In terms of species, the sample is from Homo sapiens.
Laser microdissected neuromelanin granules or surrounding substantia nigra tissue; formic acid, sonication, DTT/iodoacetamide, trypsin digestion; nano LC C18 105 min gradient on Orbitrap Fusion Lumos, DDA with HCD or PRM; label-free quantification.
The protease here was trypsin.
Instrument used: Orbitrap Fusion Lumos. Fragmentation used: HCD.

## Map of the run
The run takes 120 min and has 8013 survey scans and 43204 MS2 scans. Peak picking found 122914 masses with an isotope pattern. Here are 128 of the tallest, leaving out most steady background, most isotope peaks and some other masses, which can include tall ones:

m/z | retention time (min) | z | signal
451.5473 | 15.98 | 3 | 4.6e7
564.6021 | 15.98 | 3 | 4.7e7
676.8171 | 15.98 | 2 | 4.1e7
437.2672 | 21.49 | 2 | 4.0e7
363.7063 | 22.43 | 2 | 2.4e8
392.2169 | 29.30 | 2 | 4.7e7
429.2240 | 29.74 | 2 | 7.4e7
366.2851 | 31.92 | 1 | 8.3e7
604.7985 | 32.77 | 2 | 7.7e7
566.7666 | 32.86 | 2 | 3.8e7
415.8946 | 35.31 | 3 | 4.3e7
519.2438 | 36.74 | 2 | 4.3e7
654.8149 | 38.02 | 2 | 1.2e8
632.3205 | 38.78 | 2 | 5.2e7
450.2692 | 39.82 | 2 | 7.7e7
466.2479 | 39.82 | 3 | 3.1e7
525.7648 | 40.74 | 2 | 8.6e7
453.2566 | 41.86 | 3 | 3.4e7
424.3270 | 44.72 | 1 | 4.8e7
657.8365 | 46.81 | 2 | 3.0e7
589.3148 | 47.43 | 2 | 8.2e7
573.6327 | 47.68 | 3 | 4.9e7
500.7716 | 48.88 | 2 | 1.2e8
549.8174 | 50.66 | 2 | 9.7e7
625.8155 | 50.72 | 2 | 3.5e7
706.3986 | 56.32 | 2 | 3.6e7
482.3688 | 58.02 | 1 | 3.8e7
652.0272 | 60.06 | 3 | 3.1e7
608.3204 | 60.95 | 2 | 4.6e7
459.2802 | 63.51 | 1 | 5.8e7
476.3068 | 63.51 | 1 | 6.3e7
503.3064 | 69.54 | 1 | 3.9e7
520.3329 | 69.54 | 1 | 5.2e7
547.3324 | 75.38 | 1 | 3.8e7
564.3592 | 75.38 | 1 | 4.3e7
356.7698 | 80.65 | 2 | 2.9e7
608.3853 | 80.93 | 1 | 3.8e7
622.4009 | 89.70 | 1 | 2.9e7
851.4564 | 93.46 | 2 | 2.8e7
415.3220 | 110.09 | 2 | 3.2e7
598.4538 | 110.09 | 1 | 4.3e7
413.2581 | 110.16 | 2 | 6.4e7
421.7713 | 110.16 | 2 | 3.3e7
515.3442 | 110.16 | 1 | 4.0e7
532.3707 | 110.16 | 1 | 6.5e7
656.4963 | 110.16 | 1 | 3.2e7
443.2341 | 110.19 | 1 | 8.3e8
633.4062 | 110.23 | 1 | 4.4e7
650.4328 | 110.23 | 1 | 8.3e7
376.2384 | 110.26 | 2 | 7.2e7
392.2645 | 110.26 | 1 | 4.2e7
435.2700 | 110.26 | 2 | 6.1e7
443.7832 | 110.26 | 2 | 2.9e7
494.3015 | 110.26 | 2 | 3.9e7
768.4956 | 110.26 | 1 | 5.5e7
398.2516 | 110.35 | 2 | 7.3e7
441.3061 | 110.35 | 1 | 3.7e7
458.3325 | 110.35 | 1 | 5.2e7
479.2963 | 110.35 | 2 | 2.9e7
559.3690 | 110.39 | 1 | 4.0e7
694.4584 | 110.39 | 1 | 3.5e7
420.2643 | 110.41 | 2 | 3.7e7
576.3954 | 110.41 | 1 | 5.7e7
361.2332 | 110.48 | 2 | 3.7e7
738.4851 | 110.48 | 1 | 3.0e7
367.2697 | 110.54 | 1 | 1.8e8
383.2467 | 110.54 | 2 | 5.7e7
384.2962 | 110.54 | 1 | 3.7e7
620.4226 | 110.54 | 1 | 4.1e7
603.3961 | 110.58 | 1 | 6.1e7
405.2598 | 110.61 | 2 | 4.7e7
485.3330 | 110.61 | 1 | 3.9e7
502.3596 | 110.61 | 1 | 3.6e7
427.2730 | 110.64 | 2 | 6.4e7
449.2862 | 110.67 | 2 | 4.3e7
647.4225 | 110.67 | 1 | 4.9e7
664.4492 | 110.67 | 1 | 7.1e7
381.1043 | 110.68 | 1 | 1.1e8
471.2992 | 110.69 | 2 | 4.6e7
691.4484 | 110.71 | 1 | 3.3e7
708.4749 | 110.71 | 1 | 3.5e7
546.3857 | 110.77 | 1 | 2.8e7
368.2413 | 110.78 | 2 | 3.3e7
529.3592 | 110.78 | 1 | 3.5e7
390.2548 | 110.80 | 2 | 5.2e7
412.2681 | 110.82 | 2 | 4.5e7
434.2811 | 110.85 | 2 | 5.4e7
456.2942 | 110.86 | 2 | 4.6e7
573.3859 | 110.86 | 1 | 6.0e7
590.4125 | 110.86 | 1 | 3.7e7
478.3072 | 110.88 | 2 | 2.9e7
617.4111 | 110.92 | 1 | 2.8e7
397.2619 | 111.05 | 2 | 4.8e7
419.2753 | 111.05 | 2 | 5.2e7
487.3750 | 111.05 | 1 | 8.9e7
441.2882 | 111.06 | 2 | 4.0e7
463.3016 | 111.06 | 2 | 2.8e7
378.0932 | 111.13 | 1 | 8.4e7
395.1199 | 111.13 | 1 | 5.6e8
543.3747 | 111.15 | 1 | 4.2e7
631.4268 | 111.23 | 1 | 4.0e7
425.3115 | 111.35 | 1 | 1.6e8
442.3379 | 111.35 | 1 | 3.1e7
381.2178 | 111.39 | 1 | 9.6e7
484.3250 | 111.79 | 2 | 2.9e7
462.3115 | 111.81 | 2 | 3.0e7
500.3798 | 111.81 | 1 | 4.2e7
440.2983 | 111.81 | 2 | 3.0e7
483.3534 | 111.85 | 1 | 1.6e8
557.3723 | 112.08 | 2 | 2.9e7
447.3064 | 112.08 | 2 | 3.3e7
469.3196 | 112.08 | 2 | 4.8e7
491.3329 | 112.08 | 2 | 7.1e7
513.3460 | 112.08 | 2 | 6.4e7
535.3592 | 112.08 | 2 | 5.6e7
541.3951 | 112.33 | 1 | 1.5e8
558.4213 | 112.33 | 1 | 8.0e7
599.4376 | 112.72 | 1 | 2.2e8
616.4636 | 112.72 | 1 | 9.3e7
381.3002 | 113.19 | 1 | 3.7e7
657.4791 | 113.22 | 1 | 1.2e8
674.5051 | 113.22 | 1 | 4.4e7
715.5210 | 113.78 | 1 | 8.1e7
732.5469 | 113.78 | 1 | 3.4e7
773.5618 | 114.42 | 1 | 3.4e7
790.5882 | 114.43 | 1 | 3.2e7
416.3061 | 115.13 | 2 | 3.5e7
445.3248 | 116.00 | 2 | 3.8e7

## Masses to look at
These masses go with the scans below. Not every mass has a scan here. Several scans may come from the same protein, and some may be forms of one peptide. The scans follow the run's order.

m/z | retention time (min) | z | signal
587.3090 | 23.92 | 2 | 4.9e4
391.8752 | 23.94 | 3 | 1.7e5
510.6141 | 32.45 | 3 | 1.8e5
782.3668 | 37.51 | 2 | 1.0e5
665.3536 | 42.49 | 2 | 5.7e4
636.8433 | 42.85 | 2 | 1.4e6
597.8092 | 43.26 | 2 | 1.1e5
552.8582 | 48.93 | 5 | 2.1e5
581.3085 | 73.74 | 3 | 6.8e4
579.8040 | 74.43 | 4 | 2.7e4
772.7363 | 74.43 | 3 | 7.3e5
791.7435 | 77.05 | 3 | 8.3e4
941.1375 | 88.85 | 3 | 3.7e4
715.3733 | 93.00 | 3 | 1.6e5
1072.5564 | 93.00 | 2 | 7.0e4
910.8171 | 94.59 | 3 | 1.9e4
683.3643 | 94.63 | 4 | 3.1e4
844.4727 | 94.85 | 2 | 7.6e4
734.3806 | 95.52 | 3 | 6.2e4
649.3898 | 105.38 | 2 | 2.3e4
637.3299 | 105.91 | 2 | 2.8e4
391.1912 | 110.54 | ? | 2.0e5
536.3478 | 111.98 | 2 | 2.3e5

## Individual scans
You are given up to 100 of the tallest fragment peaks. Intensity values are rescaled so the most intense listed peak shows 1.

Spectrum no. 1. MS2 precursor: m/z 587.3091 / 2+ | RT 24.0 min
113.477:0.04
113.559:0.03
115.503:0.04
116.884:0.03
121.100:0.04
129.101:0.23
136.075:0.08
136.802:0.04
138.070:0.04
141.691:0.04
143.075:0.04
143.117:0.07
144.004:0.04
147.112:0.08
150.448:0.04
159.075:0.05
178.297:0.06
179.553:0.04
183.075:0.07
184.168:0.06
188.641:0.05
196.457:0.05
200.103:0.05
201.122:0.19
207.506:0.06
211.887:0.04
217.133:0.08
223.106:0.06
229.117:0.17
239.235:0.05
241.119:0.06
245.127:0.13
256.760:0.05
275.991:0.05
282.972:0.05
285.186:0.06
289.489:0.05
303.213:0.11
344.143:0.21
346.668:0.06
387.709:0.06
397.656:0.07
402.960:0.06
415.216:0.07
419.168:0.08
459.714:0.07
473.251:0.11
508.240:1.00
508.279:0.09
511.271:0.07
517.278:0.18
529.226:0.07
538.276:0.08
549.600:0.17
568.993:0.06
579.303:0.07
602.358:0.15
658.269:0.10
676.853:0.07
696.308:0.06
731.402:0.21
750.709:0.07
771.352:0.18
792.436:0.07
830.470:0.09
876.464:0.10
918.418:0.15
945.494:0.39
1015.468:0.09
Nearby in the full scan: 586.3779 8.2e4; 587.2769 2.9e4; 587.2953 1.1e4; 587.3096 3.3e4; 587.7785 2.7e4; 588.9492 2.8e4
Interpreted peaks: 945.49 y_8 | 129.10 y_1-H2O | 344.14 b_3 | 731.40 y_6 | 201.12 a_2 | 229.12 b_2 | 602.36 y_5 | 303.21 y_2 | 473.25 y_8^2 | 830.47 y_7 | 147.11 y_1
Proposed peptides:
1. VEDVEALDRK | confident, 99%
Protein: Glycogen phosphorylase, brain form (PYGB, P11216)

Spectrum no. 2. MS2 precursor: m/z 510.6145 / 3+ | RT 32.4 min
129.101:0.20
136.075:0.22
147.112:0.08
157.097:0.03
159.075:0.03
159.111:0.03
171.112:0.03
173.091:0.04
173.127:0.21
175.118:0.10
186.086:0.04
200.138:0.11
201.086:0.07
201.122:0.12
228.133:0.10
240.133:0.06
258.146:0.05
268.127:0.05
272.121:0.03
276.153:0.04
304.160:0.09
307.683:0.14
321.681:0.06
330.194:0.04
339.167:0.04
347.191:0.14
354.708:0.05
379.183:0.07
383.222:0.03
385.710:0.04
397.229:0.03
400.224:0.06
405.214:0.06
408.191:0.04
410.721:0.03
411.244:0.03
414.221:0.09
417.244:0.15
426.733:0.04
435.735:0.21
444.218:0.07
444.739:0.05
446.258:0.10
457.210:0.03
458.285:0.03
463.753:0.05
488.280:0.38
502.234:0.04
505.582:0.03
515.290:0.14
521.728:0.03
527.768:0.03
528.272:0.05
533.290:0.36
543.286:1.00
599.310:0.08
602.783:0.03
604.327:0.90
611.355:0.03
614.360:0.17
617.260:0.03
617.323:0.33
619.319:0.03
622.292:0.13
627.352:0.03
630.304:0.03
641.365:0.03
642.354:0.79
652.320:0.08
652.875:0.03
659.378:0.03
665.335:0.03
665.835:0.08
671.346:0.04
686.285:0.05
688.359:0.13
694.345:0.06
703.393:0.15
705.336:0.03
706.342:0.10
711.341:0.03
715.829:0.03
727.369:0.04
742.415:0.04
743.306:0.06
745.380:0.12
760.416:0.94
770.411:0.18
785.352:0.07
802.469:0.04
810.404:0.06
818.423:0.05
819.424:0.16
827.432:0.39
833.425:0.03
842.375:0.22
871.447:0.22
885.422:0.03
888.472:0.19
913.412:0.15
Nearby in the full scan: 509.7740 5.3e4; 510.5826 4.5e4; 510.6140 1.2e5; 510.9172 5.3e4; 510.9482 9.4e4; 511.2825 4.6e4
Interpreted peaks: 543.29 b_5 | 760.42 y_8 | 604.33 y_6 | 642.35 b_6 | 827.43 b_8 | 533.29 y_5 | 871.45 y_9-NH3 | 435.74 y_9-H2O^2 | 129.10 y_1-H2O | 888.47 y_9 | 770.41 b_7 | 614.36 a_6 | 703.39 y_7 | 347.19 y_3 | 515.29 a_5 | 200.14 int VQ-CO | 446.26 y_4 | 228.13 int VQ | 414.22 b_8^2 | 147.11 y_1 | 201.09 int AE | 444.22 b_4 | 321.68 b_6^2 | 810.40 b_8-NH3 | 405.21 b_8-H2O^2 | 444.74 y_9^2 | 258.15 y_2-H2O | 463.75 b_9^2 | 742.42 a_7 | 385.71 b_7^2 | 173.09 int AE-CO | 276.15 y_2 | 186.09 int QG | 157.10 int GV | 171.11 int VA | 159.08 int AS
Proposed peptides:
1. TREGVVQGVASVAEK | confident, 99%
Protein: Beta-synuclein (SNCB, Q16143)

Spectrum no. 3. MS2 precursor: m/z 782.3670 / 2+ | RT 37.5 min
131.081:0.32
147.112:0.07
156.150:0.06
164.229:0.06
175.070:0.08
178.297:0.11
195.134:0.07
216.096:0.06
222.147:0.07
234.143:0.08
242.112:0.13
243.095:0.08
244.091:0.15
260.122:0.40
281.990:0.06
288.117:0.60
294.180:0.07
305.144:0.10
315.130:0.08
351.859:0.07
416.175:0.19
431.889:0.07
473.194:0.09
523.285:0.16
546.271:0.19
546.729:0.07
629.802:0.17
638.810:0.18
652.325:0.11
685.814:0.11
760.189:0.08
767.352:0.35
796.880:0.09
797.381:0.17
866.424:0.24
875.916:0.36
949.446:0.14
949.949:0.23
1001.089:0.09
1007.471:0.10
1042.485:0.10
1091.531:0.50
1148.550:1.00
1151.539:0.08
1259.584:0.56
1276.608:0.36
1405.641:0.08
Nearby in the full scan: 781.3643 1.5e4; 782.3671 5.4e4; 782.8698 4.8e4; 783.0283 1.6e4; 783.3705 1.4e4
Interpreted peaks: 1148.55 y_10 | 288.12 b_2 | 1259.58 y_11-NH3 | 1091.53 y_9 | 260.12 a_2 | 1276.61 y_11 | 767.35 y_6 | 866.42 y_7 | 416.18 b_3 | 546.27 y_9^2 | 638.81 y_11^2 | 629.80 y_11-H2O^2 | 797.38 b_7 | 523.29 y_4 | 652.33 y_5 | 473.19 b_4 | 315.13 int E[+57.0215]Q | 294.18 y_2 | 147.11 y_1
Proposed peptides:
1. TE[+57.0215]QGPQVDETQFK | possible, 40%
2. [+57.0215]-TEQGPQVDETQFK | unlikely, 35%
3. other | unlikely, 25%
Protein: Aldehyde dehydrogenase, mitochondrial (ALDH2, P05091), if the peptide is right

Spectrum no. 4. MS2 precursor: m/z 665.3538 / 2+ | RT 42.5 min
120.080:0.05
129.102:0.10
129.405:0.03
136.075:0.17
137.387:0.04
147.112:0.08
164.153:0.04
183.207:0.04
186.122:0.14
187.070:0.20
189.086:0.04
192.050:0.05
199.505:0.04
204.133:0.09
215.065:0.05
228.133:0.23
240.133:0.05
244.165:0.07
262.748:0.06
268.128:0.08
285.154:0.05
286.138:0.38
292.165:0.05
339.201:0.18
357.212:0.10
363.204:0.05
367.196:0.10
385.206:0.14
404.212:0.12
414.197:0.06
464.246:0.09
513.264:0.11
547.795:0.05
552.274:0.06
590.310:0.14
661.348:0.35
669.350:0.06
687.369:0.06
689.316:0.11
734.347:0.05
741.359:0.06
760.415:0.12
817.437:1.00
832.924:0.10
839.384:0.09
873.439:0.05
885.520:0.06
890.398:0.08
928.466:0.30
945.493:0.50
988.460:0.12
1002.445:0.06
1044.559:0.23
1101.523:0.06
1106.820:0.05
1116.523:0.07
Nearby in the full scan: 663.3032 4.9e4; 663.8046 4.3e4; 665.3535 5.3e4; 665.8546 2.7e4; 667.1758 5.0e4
Interpreted peaks: 817.44 y_8 | 945.49 y_9 | 286.14 b_3 | 661.35 y_6 | 928.47 y_9-NH3 | 1044.56 y_10 | 228.13 int VQ | 187.07 b_2 | 590.31 y_5 | 385.21 b_4 | 404.21 y_3 | 760.42 y_7 | 513.26 b_5 | 129.10 y_1-H2O | 367.20 b_4-H2O | 357.21 a_4 | 464.25 y_9-H2O^2 | 268.13 b_3-H2O | 147.11 y_1 | 669.35 b_7 | 552.27 b_6-H2O | 285.15 int VQG
Proposed peptides:
1. EGVVQGVASVAE[+57.0215]K | likely, 65%
2. EGVVQGVASVAEK[+57.0215] | unlikely, 10%
3. other | unlikely, 25%
Protein: Beta-synuclein (SNCB, Q16143), if the peptide is right

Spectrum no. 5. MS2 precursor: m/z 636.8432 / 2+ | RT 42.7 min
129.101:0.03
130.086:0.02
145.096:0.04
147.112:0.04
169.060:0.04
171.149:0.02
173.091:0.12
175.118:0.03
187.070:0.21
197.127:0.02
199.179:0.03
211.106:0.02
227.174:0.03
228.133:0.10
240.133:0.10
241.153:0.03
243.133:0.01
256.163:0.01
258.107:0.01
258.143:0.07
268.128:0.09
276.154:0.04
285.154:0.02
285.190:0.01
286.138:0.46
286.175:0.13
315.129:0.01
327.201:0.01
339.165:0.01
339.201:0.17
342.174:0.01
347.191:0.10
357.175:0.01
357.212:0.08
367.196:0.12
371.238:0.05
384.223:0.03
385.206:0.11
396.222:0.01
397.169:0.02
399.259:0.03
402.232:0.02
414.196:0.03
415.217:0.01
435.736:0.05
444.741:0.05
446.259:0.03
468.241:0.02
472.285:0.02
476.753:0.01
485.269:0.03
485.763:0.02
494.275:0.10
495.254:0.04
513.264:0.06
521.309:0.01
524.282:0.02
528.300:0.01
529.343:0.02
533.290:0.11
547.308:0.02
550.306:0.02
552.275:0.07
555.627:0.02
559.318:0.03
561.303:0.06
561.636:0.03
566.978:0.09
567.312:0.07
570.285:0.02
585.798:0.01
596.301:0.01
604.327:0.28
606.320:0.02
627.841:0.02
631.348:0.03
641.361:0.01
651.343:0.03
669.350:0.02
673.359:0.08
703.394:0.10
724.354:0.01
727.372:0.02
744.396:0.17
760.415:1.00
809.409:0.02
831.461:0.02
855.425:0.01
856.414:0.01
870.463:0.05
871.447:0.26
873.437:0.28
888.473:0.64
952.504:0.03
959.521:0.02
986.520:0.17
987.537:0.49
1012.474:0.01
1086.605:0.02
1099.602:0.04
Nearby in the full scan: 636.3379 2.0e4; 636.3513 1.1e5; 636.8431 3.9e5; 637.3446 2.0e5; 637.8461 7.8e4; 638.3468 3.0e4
Against scan 2, the neutral mass is about 257.15 Da lighter. Recurring here: that scan's y_3, y_4, y_5, y_6, y_7, y_8, y_9 and y_9^2. Moved by the same mass: that scan's b_4 to 187.07 (b_2 here), b_5 to 286.14 (b_3 here), b_6 to 385.21 (b_4 here), b_7 to 513.26 (b_5 here), b_8 to 570.29 (b_6 here).
Interpreted peaks: 760.42 y_8 | 888.47 y_9 | 987.54 y_10 | 286.14 b_3 | 604.33 y_6 | 871.45 y_9-NH3 | 187.07 b_2 | 367.20 b_4-H2O | 385.21 b_4 | 533.29 y_5 | 703.39 y_7 | 494.28 y_10^2 | 228.13 int VQ | 347.19 y_3 | 268.13 b_3-H2O | 357.21 a_4 | 552.28 b_6-H2O | 258.14 a_3 | 513.26 b_5 | 435.74 y_9-H2O^2 | 444.74 y_9^2 | 870.46 y_9-H2O | 147.11 y_1 | 495.25 b_5-H2O | 169.06 b_2-H2O | 276.15 y_2 | 384.22 int GVVQ | 446.26 y_4 | 129.10 y_1-H2O | 485.27 y_10-H2O^2 | 651.34 b_7-H2O | 570.29 b_6 | 669.35 b_7 | 485.76 y_10-NH3^2 | 627.84 p-H2O^2 | 285.15 int VQG | 809.41 b_9-H2O | 1086.61 y_11 | 130.09 y_1-NH3 | 641.36 a_7 | 327.20 int VVQ | 256.16 int GVV
Proposed peptides:
1. EGVVQGVASVAEK | confident, 99%
Protein: Beta-synuclein (SNCB, Q16143)
Probably co-isolated: TALLEANSTPVR, charge 2, m/z 636.35; its peaks: 173.09 b_2 | 175.12 y_1 | 286.18 b_3 | 371.24 y_3 | 399.26 b_4 | 472.29 y_4 | 528.30 b_5 | 559.32 y_5 | 673.36 y_6 | 744.40 y_7 | 873.44 y_8 | 986.52 y_9 | 1099.60 y_10

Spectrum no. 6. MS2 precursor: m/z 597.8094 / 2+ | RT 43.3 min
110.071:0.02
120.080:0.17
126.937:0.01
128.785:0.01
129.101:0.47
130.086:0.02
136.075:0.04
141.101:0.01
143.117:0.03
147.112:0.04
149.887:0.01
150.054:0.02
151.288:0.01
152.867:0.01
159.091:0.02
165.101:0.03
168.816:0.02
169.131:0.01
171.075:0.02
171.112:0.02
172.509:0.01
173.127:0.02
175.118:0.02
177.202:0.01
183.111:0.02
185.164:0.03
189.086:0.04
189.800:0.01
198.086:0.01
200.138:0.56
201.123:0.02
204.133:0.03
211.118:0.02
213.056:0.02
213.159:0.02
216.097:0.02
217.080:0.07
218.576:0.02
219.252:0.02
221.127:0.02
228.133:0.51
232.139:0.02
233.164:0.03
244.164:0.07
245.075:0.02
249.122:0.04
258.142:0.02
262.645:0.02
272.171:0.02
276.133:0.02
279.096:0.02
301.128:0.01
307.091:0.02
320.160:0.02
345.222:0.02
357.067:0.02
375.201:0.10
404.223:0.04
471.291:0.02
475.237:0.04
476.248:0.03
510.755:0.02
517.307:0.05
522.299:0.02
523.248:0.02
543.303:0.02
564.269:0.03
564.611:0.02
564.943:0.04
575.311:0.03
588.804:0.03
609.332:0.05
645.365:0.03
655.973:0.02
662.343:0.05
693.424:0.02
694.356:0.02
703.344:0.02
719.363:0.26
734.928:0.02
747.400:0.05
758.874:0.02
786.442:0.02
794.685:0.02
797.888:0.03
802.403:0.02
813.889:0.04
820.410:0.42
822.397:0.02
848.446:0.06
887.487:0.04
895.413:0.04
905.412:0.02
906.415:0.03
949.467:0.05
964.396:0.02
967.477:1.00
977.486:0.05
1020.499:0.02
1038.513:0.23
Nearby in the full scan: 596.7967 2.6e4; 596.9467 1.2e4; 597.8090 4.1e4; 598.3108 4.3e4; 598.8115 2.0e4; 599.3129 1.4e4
Interpreted peaks: 967.48 y_9 | 200.14 a_2 | 228.13 b_2 | 129.10 a_1 | 820.41 y_8 | 719.36 y_7 | 1038.51 y_10 | 120.08 immonium F | 375.20 b_3 | 662.34 y_6 | 949.47 y_9-H2O | 249.12 int FT | 189.09 int ST | 475.24 y_9-H2O^2 | 575.31 y_5 | 476.25 b_4 | 588.80 p-H2O^2 | 143.12 int IG-CO | 1020.50 b_10 | 171.11 int IG | 175.12 y_1 | 510.76 y_10-H2O^2 | 171.08 int ST-H2O | 345.22 y_3 | 320.16 int AFT | 802.40 y_8-H2O | 232.14 y_2 | 221.13 int FT-CO
Proposed peptides:
1. [+57.0215]-VAFTGSTEIGR | likely, 80%
2. other | unlikely, 20%
Protein: Aldehyde dehydrogenase, mitochondrial (ALDH2, P05091), if the peptide is right

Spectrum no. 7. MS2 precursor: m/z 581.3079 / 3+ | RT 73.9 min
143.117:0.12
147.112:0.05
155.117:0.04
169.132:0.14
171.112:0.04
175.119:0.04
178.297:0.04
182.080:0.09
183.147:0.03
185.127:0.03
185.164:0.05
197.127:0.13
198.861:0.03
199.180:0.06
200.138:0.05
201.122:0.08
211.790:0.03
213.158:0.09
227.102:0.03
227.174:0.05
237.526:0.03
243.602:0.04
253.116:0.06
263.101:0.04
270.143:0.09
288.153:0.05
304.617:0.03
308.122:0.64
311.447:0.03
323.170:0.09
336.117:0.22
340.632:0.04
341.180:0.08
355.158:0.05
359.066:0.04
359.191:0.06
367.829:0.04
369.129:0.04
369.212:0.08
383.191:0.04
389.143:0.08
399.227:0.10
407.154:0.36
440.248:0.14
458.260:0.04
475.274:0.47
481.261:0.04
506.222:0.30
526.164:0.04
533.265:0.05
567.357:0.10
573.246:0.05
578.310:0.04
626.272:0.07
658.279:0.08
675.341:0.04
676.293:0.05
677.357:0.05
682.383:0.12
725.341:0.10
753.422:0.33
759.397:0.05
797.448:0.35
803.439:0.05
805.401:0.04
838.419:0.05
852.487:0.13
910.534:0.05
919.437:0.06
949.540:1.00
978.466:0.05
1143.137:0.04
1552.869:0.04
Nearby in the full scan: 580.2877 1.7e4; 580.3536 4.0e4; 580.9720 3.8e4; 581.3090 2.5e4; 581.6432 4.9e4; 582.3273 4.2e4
Interpreted peaks: 949.54 y_9 | 308.12 a_2 | 475.27 y_9^2 | 407.15 b_3 | 753.42 y_7 | 506.22 b_4 | 336.12 b_2 | 169.13 int VP-CO | 197.13 int VP | 852.49 y_8 | 682.38 y_6 | 143.12 int AV-CO | 567.36 y_5 | 270.14 int VST-H2O | 201.12 int TV | 389.14 b_3-H2O | 359.19 int AVST | 147.11 y_1 | 288.15 int VST | 676.29 b_6-H2O | 171.11 int AV | 383.19 int PVAD
Proposed peptides:
1. [+57.0215]-DYAVSTVPVADGLHLK | likely, 70%
2. other | unlikely, 30%
Protein: N(G),N(G)-dimethylarginine dimethylaminohydrolase 1 (DDAH1, O94760), if the peptide is right

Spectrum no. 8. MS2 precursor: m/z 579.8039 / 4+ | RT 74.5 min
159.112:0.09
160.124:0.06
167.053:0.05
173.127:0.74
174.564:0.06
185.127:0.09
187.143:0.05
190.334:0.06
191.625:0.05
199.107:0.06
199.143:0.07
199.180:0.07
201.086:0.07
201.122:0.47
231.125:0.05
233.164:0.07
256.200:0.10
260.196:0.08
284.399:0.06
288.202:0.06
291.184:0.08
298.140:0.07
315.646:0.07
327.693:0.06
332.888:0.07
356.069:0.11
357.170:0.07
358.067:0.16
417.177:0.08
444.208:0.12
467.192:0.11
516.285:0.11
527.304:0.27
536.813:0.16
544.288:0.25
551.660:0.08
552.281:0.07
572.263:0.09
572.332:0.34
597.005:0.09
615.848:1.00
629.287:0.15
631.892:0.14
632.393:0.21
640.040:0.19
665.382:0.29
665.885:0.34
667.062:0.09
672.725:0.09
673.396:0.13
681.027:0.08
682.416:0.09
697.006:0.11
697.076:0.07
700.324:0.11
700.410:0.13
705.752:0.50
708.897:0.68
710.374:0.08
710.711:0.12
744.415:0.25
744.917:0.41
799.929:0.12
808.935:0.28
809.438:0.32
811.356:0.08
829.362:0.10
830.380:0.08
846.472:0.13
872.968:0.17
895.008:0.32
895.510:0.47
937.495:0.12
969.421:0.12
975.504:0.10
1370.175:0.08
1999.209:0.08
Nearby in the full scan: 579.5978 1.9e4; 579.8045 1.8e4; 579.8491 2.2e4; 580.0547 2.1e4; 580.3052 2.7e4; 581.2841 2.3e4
Interpreted peaks: 615.85 y_11^2 | 708.90 y_13^2 | 744.92 y_14^2 13C | 572.33 y_10^2 | 665.89 y_12^2 13C | 809.44 y_15^2 13C | 665.38 y_12^2 | 808.94 y_15^2 | 744.42 y_14^2 | 872.97 y_17^2 | 536.81 y_9^2 | 629.29 b_7 | 969.42 b_11-H2O | 444.21 b_5 | 799.93 y_15-H2O^2 | 700.32 b_8 | 829.36 b_9 | 572.26 b_6 | 811.36 b_9-H2O | 681.03 y_20^3 | 231.13 y_4-NH3^2
Proposed peptides:
1. TSSPAQGAEASVSALRPDLGFVR | confident, 99%
Protein: Plasmolipin (PLLP, Q9Y342)

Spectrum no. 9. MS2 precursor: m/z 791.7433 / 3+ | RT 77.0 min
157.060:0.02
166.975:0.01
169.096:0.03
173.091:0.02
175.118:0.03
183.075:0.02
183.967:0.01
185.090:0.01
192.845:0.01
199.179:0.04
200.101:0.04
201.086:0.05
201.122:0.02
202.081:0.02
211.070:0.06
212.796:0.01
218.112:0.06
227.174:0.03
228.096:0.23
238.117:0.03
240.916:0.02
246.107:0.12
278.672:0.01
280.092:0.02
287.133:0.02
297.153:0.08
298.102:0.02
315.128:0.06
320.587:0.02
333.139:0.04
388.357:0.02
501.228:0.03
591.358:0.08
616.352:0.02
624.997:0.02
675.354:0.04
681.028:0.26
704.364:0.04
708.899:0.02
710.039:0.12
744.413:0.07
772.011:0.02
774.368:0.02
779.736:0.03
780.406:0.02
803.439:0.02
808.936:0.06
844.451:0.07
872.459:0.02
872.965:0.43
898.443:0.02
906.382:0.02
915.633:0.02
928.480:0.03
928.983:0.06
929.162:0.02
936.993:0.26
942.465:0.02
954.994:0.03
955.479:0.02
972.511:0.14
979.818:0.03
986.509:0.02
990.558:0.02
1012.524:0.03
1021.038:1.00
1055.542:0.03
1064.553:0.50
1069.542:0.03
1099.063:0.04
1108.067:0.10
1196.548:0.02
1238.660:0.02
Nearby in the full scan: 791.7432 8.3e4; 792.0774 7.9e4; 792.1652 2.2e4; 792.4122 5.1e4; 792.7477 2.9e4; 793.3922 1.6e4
Against scan 8, the neutral mass is about 57.02 Da heavier. The peaks in common include that scan's y_13^2, y_14^2, y_15^2, y_17^2 and y_20^3. Shifted by that mass: that scan's b_5 to 501.23.
Interpreted peaks: 1021.04 y_20^2 | 1064.55 y_21^2 | 872.97 y_17^2 | 681.03 y_20^3 | 936.99 y_18^2 | 228.10 b_2-H2O | 972.51 y_19^2 | 246.11 b_2 | 710.04 y_21^3 | 1108.07 y_22^2 | 297.15 int PAQ | 591.36 y_5 | 844.45 y_16^2 | 744.41 y_14^2 | 808.94 y_15^2 | 315.13 b_3-H2O | 218.11 a_2 | 928.98 y_18-NH3^2 13C | 201.09 int AE | 1099.06 y_22-H2O^2 | 333.14 b_3 | 200.10 int AQ | 175.12 y_1 | 928.48 y_18-NH3^2 | 1012.52 y_20-NH3^2 | 501.23 b_5 | 1055.54 y_21-H2O^2 | 169.10 int PA | 708.90 y_13^2 | 173.09 int AE-CO | 803.44 y_7 | 183.08 int AE-H2O | 185.09 int SP
Proposed peptides:
1. [+57.0215]-TSSPAQGAEASVSALRPDLGFVR | probable, 85%
2. other | unlikely, 15%
Protein: Plasmolipin (PLLP, Q9Y342)

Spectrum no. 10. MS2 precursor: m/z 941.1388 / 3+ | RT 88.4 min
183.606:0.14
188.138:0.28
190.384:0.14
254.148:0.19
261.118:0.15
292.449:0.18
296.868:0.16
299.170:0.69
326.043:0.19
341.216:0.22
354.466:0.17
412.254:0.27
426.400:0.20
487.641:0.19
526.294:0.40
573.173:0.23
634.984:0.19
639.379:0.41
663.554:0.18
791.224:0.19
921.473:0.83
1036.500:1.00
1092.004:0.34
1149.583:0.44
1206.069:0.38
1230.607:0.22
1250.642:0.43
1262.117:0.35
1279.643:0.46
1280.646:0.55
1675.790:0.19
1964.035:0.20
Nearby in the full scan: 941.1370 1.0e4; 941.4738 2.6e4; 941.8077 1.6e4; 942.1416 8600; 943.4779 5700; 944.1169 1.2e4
Interpreted peaks: 1036.50 y_10 | 921.47 y_9 | 299.17 b_2 | 1149.58 y_11 | 639.38 b_5 | 526.29 b_4 | 1262.12 y_23^2 | 1092.00 y_20^2 | 412.25 b_3 | 341.22 int LNI
Proposed peptides:
1. [+57.0215]-LQLNIVEM[+15.9949]KDENATLDGGDVLFTGR | possible, 40%
2. other | possible, 60%
Protein: N(G),N(G)-dimethylarginine dimethylaminohydrolase 1 (DDAH1, O94760), if the peptide is right

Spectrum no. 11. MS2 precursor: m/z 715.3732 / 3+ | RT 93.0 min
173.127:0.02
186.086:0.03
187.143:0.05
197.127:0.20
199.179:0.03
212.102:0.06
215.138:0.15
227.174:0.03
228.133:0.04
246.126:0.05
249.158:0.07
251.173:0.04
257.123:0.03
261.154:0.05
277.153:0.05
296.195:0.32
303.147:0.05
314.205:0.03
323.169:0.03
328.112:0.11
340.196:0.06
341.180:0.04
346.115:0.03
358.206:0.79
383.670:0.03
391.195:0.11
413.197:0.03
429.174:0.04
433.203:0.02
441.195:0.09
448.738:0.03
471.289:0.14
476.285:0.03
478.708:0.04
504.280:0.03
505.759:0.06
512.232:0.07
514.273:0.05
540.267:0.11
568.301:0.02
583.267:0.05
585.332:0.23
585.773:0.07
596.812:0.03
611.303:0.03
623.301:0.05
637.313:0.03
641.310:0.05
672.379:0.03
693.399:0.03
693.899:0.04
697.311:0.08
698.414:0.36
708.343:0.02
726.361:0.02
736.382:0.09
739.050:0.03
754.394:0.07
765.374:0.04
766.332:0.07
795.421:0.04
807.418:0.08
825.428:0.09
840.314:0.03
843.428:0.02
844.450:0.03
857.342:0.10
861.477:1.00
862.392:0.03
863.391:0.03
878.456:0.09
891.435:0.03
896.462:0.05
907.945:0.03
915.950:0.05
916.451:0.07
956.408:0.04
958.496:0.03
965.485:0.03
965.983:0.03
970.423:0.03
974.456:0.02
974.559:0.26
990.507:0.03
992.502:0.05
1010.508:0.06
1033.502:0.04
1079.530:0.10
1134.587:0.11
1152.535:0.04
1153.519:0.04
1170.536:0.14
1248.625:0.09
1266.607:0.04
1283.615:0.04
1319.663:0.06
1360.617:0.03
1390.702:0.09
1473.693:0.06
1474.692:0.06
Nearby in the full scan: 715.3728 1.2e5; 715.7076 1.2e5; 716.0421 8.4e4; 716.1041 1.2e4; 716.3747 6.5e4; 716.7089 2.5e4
Interpreted peaks: 861.48 y_7 | 358.21 y_3 | 698.41 y_6 | 296.20 b_3-H2O | 974.56 y_8 | 585.33 y_5 | 197.13 b_2-H2O | 215.14 b_2 | 1170.54 b_11 | 471.29 y_4 | 328.11 int PDD | 1134.59 y_9 | 391.20 int YLN | 1390.70 y_12 | 878.46 b_9-H2O | 441.20 int PDDI | 736.38 b_7-H2O | 825.43 b_8 | 1248.63 y_10 | 807.42 b_8-H2O | 754.39 b_7 | 249.16 int IY-CO | 916.45 y_16^2 13C | 512.23 int PDDIA | 212.10 int PN | 1319.66 y_11 | 340.20 y_3-H2O | 1010.51 b_10 | 187.14 a_2 | 623.30 b_6-H2O | 896.46 b_9 | 583.27 int PDDIAA | 915.95 y_16^2 | 261.15 y_2 | 992.50 b_10-H2O | 277.15 int IY | 641.31 b_6 | 1153.52 b_11-NH3 | 228.13 int LN | 1152.54 b_11-H2O | 341.18 y_3-NH3 | 1283.62 b_12 | 965.98 y_17^2 13C | 413.20 int TVPD | 844.45 y_7-NH3 | 504.28 int IYLN | 314.21 b_3 | 186.09 int AN | 346.12 int ANC[+57.0215] | 257.12 int AAN | 965.49 y_17^2 | 568.30 y_5-NH3
Proposed peptides:
1. LTVPDDIAANC[+57.0215]IYLNIPNK | confident, 99%
Protein: N(G),N(G)-dimethylarginine dimethylaminohydrolase 1 (DDAH1, O94760)

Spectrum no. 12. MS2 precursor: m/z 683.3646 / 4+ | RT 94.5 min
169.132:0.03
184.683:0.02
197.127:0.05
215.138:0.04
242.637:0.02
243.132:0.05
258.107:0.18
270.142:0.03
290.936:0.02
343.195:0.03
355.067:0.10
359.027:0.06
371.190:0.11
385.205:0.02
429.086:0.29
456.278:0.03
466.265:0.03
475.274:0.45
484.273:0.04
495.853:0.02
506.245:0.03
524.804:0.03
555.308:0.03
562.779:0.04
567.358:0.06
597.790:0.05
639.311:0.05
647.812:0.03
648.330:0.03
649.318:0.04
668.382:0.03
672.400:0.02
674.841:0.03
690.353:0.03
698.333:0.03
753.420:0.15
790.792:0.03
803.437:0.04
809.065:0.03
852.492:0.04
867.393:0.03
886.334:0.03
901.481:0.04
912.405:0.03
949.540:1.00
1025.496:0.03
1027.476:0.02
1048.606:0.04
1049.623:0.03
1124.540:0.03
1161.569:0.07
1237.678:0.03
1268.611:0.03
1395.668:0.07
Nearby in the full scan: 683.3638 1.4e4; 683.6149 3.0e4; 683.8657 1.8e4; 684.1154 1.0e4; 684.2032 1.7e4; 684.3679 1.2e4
Interpreted peaks: 949.54 y_9 | 475.27 y_9^2 | 258.11 b_3 | 753.42 y_7 | 371.19 b_4 | 1161.57 b_11 | 1395.67 b_13 | 567.36 y_5 | 243.13 int EI | 197.13 int VP | 1048.61 y_10 | 852.49 y_8 | 484.27 b_5 | 215.14 int EI-CO | 466.27 b_5-H2O | 698.33 b_13^2 | 169.13 int VP-CO | 524.80 y_10^2 | 668.38 y_13^2 | 343.20 a_4 | 555.31 b_6 | 456.28 a_5 | 385.21 int STVP
Proposed peptides:
1. GAEILADTFKDYAVSTVPVADGLHLK | probable, 90%
Protein: N(G),N(G)-dimethylarginine dimethylaminohydrolase 1 (DDAH1, O94760)

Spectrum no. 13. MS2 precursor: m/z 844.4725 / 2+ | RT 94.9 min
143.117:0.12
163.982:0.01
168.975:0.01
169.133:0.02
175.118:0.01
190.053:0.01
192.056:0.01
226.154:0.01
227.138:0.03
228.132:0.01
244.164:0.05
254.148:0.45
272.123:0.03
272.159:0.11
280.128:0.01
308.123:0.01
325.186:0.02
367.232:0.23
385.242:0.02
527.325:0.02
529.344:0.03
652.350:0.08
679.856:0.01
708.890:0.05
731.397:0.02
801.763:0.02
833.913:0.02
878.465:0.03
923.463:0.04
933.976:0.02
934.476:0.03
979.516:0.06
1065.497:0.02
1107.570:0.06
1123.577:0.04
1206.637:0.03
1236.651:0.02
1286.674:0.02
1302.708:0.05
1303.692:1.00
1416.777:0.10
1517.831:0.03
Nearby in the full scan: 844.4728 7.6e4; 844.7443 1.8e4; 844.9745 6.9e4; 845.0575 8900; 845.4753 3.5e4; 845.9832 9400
Interpreted peaks: 1303.69 y_11 | 254.15 b_3-H2O | 367.23 b_4-H2O | 272.16 b_3 | 1416.78 y_12 | 652.35 y_11^2 | 708.89 y_12^2 | 244.16 a_3 | 385.24 b_4 | 1286.67 y_11-NH3 | 228.13 int LN
Proposed peptides:
1. ASILNTWISLKQADK | possible, 60%
2. other | possible, 40%
Protein: Bifunctional phosphoribosylaminoimidazole carboxylase/phosphoribosylaminoimidazole succinocarboxamide synthetase (PAICS, P22234), if the peptide is right

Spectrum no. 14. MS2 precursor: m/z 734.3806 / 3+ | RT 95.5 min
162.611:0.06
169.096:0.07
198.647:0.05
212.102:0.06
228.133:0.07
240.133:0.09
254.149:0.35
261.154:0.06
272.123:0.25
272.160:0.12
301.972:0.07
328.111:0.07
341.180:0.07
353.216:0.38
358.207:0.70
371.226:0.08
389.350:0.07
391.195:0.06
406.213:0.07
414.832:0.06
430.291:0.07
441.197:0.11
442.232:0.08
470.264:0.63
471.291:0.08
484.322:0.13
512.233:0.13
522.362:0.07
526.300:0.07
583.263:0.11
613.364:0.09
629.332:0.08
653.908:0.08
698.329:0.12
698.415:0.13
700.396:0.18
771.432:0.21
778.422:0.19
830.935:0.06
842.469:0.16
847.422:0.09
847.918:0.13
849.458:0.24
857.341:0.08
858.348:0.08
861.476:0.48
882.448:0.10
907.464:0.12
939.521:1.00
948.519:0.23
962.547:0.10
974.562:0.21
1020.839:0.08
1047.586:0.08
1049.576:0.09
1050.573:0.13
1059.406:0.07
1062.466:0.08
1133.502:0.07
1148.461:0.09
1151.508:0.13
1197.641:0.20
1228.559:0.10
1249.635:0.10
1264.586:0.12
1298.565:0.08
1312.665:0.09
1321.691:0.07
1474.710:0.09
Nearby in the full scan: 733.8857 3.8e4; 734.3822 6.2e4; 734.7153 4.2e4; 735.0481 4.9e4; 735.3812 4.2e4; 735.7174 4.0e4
Compared with scan 11, the neutral mass is about 57.02 Da heavier. Shared peaks include that scan's y_2, y_3, y_4, y_6, y_7 and y_8. Moved by the same mass: that scan's b_2 to 272.16, b_3 to 371.23, b_6 to 698.33, b_8 to 882.45.
Interpreted peaks: 358.21 y_3 | 861.48 y_7 | 353.22 b_3-H2O | 254.15 b_2-H2O | 974.56 y_8 | 698.42 y_6 | 512.23 int PDDIA | 698.33 b_6 | 272.16 b_2 | 441.20 int PDDI | 882.45 b_8 | 371.23 b_3 | 471.29 y_4 | 328.11 int PDD | 341.18 y_3-NH3 | 391.20 int YLN | 261.15 y_2
Proposed peptides:
1. [+57.0215]-LTVPDDIAANC[+57.0215]IYLNIPNK | likely, 75%
2. other | unlikely, 25%
Protein: N(G),N(G)-dimethylarginine dimethylaminohydrolase 1 (DDAH1, O94760), if the peptide is right

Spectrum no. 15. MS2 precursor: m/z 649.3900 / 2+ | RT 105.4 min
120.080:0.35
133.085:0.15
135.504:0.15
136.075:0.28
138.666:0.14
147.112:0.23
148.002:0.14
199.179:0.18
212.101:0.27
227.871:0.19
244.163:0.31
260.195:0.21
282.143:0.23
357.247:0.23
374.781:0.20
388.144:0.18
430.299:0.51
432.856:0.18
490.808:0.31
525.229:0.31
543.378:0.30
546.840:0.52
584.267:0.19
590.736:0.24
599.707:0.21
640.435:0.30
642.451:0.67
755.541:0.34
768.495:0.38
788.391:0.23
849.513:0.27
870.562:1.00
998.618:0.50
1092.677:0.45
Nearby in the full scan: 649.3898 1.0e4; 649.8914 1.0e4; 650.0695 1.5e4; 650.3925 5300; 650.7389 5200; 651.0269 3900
Interpreted peaks: 870.56 y_8 | 642.45 y_6 | 430.30 y_4 | 998.62 y_9 | 755.54 y_7 | 525.23 b_5-H2O | 490.81 y_9-H2O^2 | 543.38 y_5 | 282.14 b_3-H2O | 147.11 y_1 | 260.20 y_2
Proposed peptides:
1. EGLQDIVIGIIK | confident, 99%
Protein: Guanylate cyclase soluble subunit beta-1 (GUCY1B1, Q02153)

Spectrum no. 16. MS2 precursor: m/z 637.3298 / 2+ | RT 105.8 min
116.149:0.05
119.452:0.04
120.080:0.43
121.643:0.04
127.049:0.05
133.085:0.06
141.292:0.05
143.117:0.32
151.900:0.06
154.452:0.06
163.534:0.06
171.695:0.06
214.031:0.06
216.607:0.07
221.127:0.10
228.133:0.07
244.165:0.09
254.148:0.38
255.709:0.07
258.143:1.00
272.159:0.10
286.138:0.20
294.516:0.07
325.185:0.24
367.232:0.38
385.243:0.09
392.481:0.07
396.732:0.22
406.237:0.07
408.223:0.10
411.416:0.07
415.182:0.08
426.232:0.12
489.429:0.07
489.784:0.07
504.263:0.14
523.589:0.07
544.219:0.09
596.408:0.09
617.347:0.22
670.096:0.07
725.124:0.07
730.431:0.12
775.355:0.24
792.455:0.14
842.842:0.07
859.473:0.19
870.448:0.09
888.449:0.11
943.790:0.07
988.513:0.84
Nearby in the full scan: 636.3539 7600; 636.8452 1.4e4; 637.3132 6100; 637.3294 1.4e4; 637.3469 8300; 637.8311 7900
Interpreted peaks: 258.14 a_2 | 988.51 y_8 | 617.35 y_5 | 286.14 b_2 | 859.47 y_7 | 504.26 y_4 | 730.43 y_6 | 544.22 b_4 | 415.18 b_3
Proposed peptides:
1. [+57.0215]-DIEEIIDELK | possible, 55%
2. D[+57.0215]IEEIIDELK | unlikely, 10%
3. other | unlikely, 35%
Protein: NADH dehydrogenase [ubiquinone] flavoprotein 2, mitochondrial (NDUFV2, P19404), if the peptide is right

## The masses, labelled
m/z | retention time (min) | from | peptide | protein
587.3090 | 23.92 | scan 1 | VEDVEALDRK | PYGB
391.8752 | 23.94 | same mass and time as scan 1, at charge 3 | VEDVEALDRK | PYGB
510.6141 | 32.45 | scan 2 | TREGVVQGVASVAEK | SNCB
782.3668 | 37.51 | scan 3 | TE[+57.0215]QGPQVDETQFK (only a guess) | ALDH2, if the peptide is right
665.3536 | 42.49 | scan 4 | EGVVQGVASVAE[+57.0215]K (uncertain) | SNCB, if the peptide is right
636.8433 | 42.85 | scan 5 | EGVVQGVASVAEK | SNCB
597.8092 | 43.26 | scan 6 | [+57.0215]-VAFTGSTEIGR (uncertain) | ALDH2, if the peptide is right
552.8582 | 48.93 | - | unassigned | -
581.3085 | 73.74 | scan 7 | [+57.0215]-DYAVSTVPVADGLHLK (uncertain) | DDAH1, if the peptide is right
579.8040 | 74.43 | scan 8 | TSSPAQGAEASVSALRPDLGFVR | PLLP
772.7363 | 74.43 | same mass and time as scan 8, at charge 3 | TSSPAQGAEASVSALRPDLGFVR | PLLP
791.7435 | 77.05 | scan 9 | [+57.0215]-TSSPAQGAEASVSALRPDLGFVR | PLLP
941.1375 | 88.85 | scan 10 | [+57.0215]-LQLNIVEM[+15.9949]KDENATLDGGDVLFTGR (only a guess) | DDAH1, if the peptide is right
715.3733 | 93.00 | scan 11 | LTVPDDIAANC[+57.0215]IYLNIPNK | DDAH1
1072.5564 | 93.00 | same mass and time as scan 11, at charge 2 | LTVPDDIAANC[+57.0215]IYLNIPNK | DDAH1
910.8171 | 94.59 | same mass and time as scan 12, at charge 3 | GAEILADTFKDYAVSTVPVADGLHLK | DDAH1
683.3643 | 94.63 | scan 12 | GAEILADTFKDYAVSTVPVADGLHLK | DDAH1
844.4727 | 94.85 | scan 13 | ASILNTWISLKQADK (uncertain) | PAICS, if the peptide is right
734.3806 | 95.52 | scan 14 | [+57.0215]-LTVPDDIAANC[+57.0215]IYLNIPNK (uncertain) | DDAH1, if the peptide is right
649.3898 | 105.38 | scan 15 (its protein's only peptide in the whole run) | EGLQDIVIGIIK | GUCY1B1 (rests on one peptide)
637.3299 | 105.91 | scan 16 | [+57.0215]-DIEEIIDELK (uncertain) | NDUFV2, if the peptide is right
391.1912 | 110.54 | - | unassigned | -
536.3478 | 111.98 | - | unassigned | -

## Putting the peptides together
- Scans 2 and 5: 2 peptides of Beta-synuclein (SNCB, Q16143). These scans cover residues 44-58 of its 134 residues. Scan 4 may belong here too.
- Scans 11 and 12: 2 peptides of N(G),N(G)-dimethylarginine dimethylaminohydrolase 1 (DDAH1, O94760). These scans cover residues 150-175 and 212-230 of its 285 residues. Scans 7, 10 and 14 may belong here too.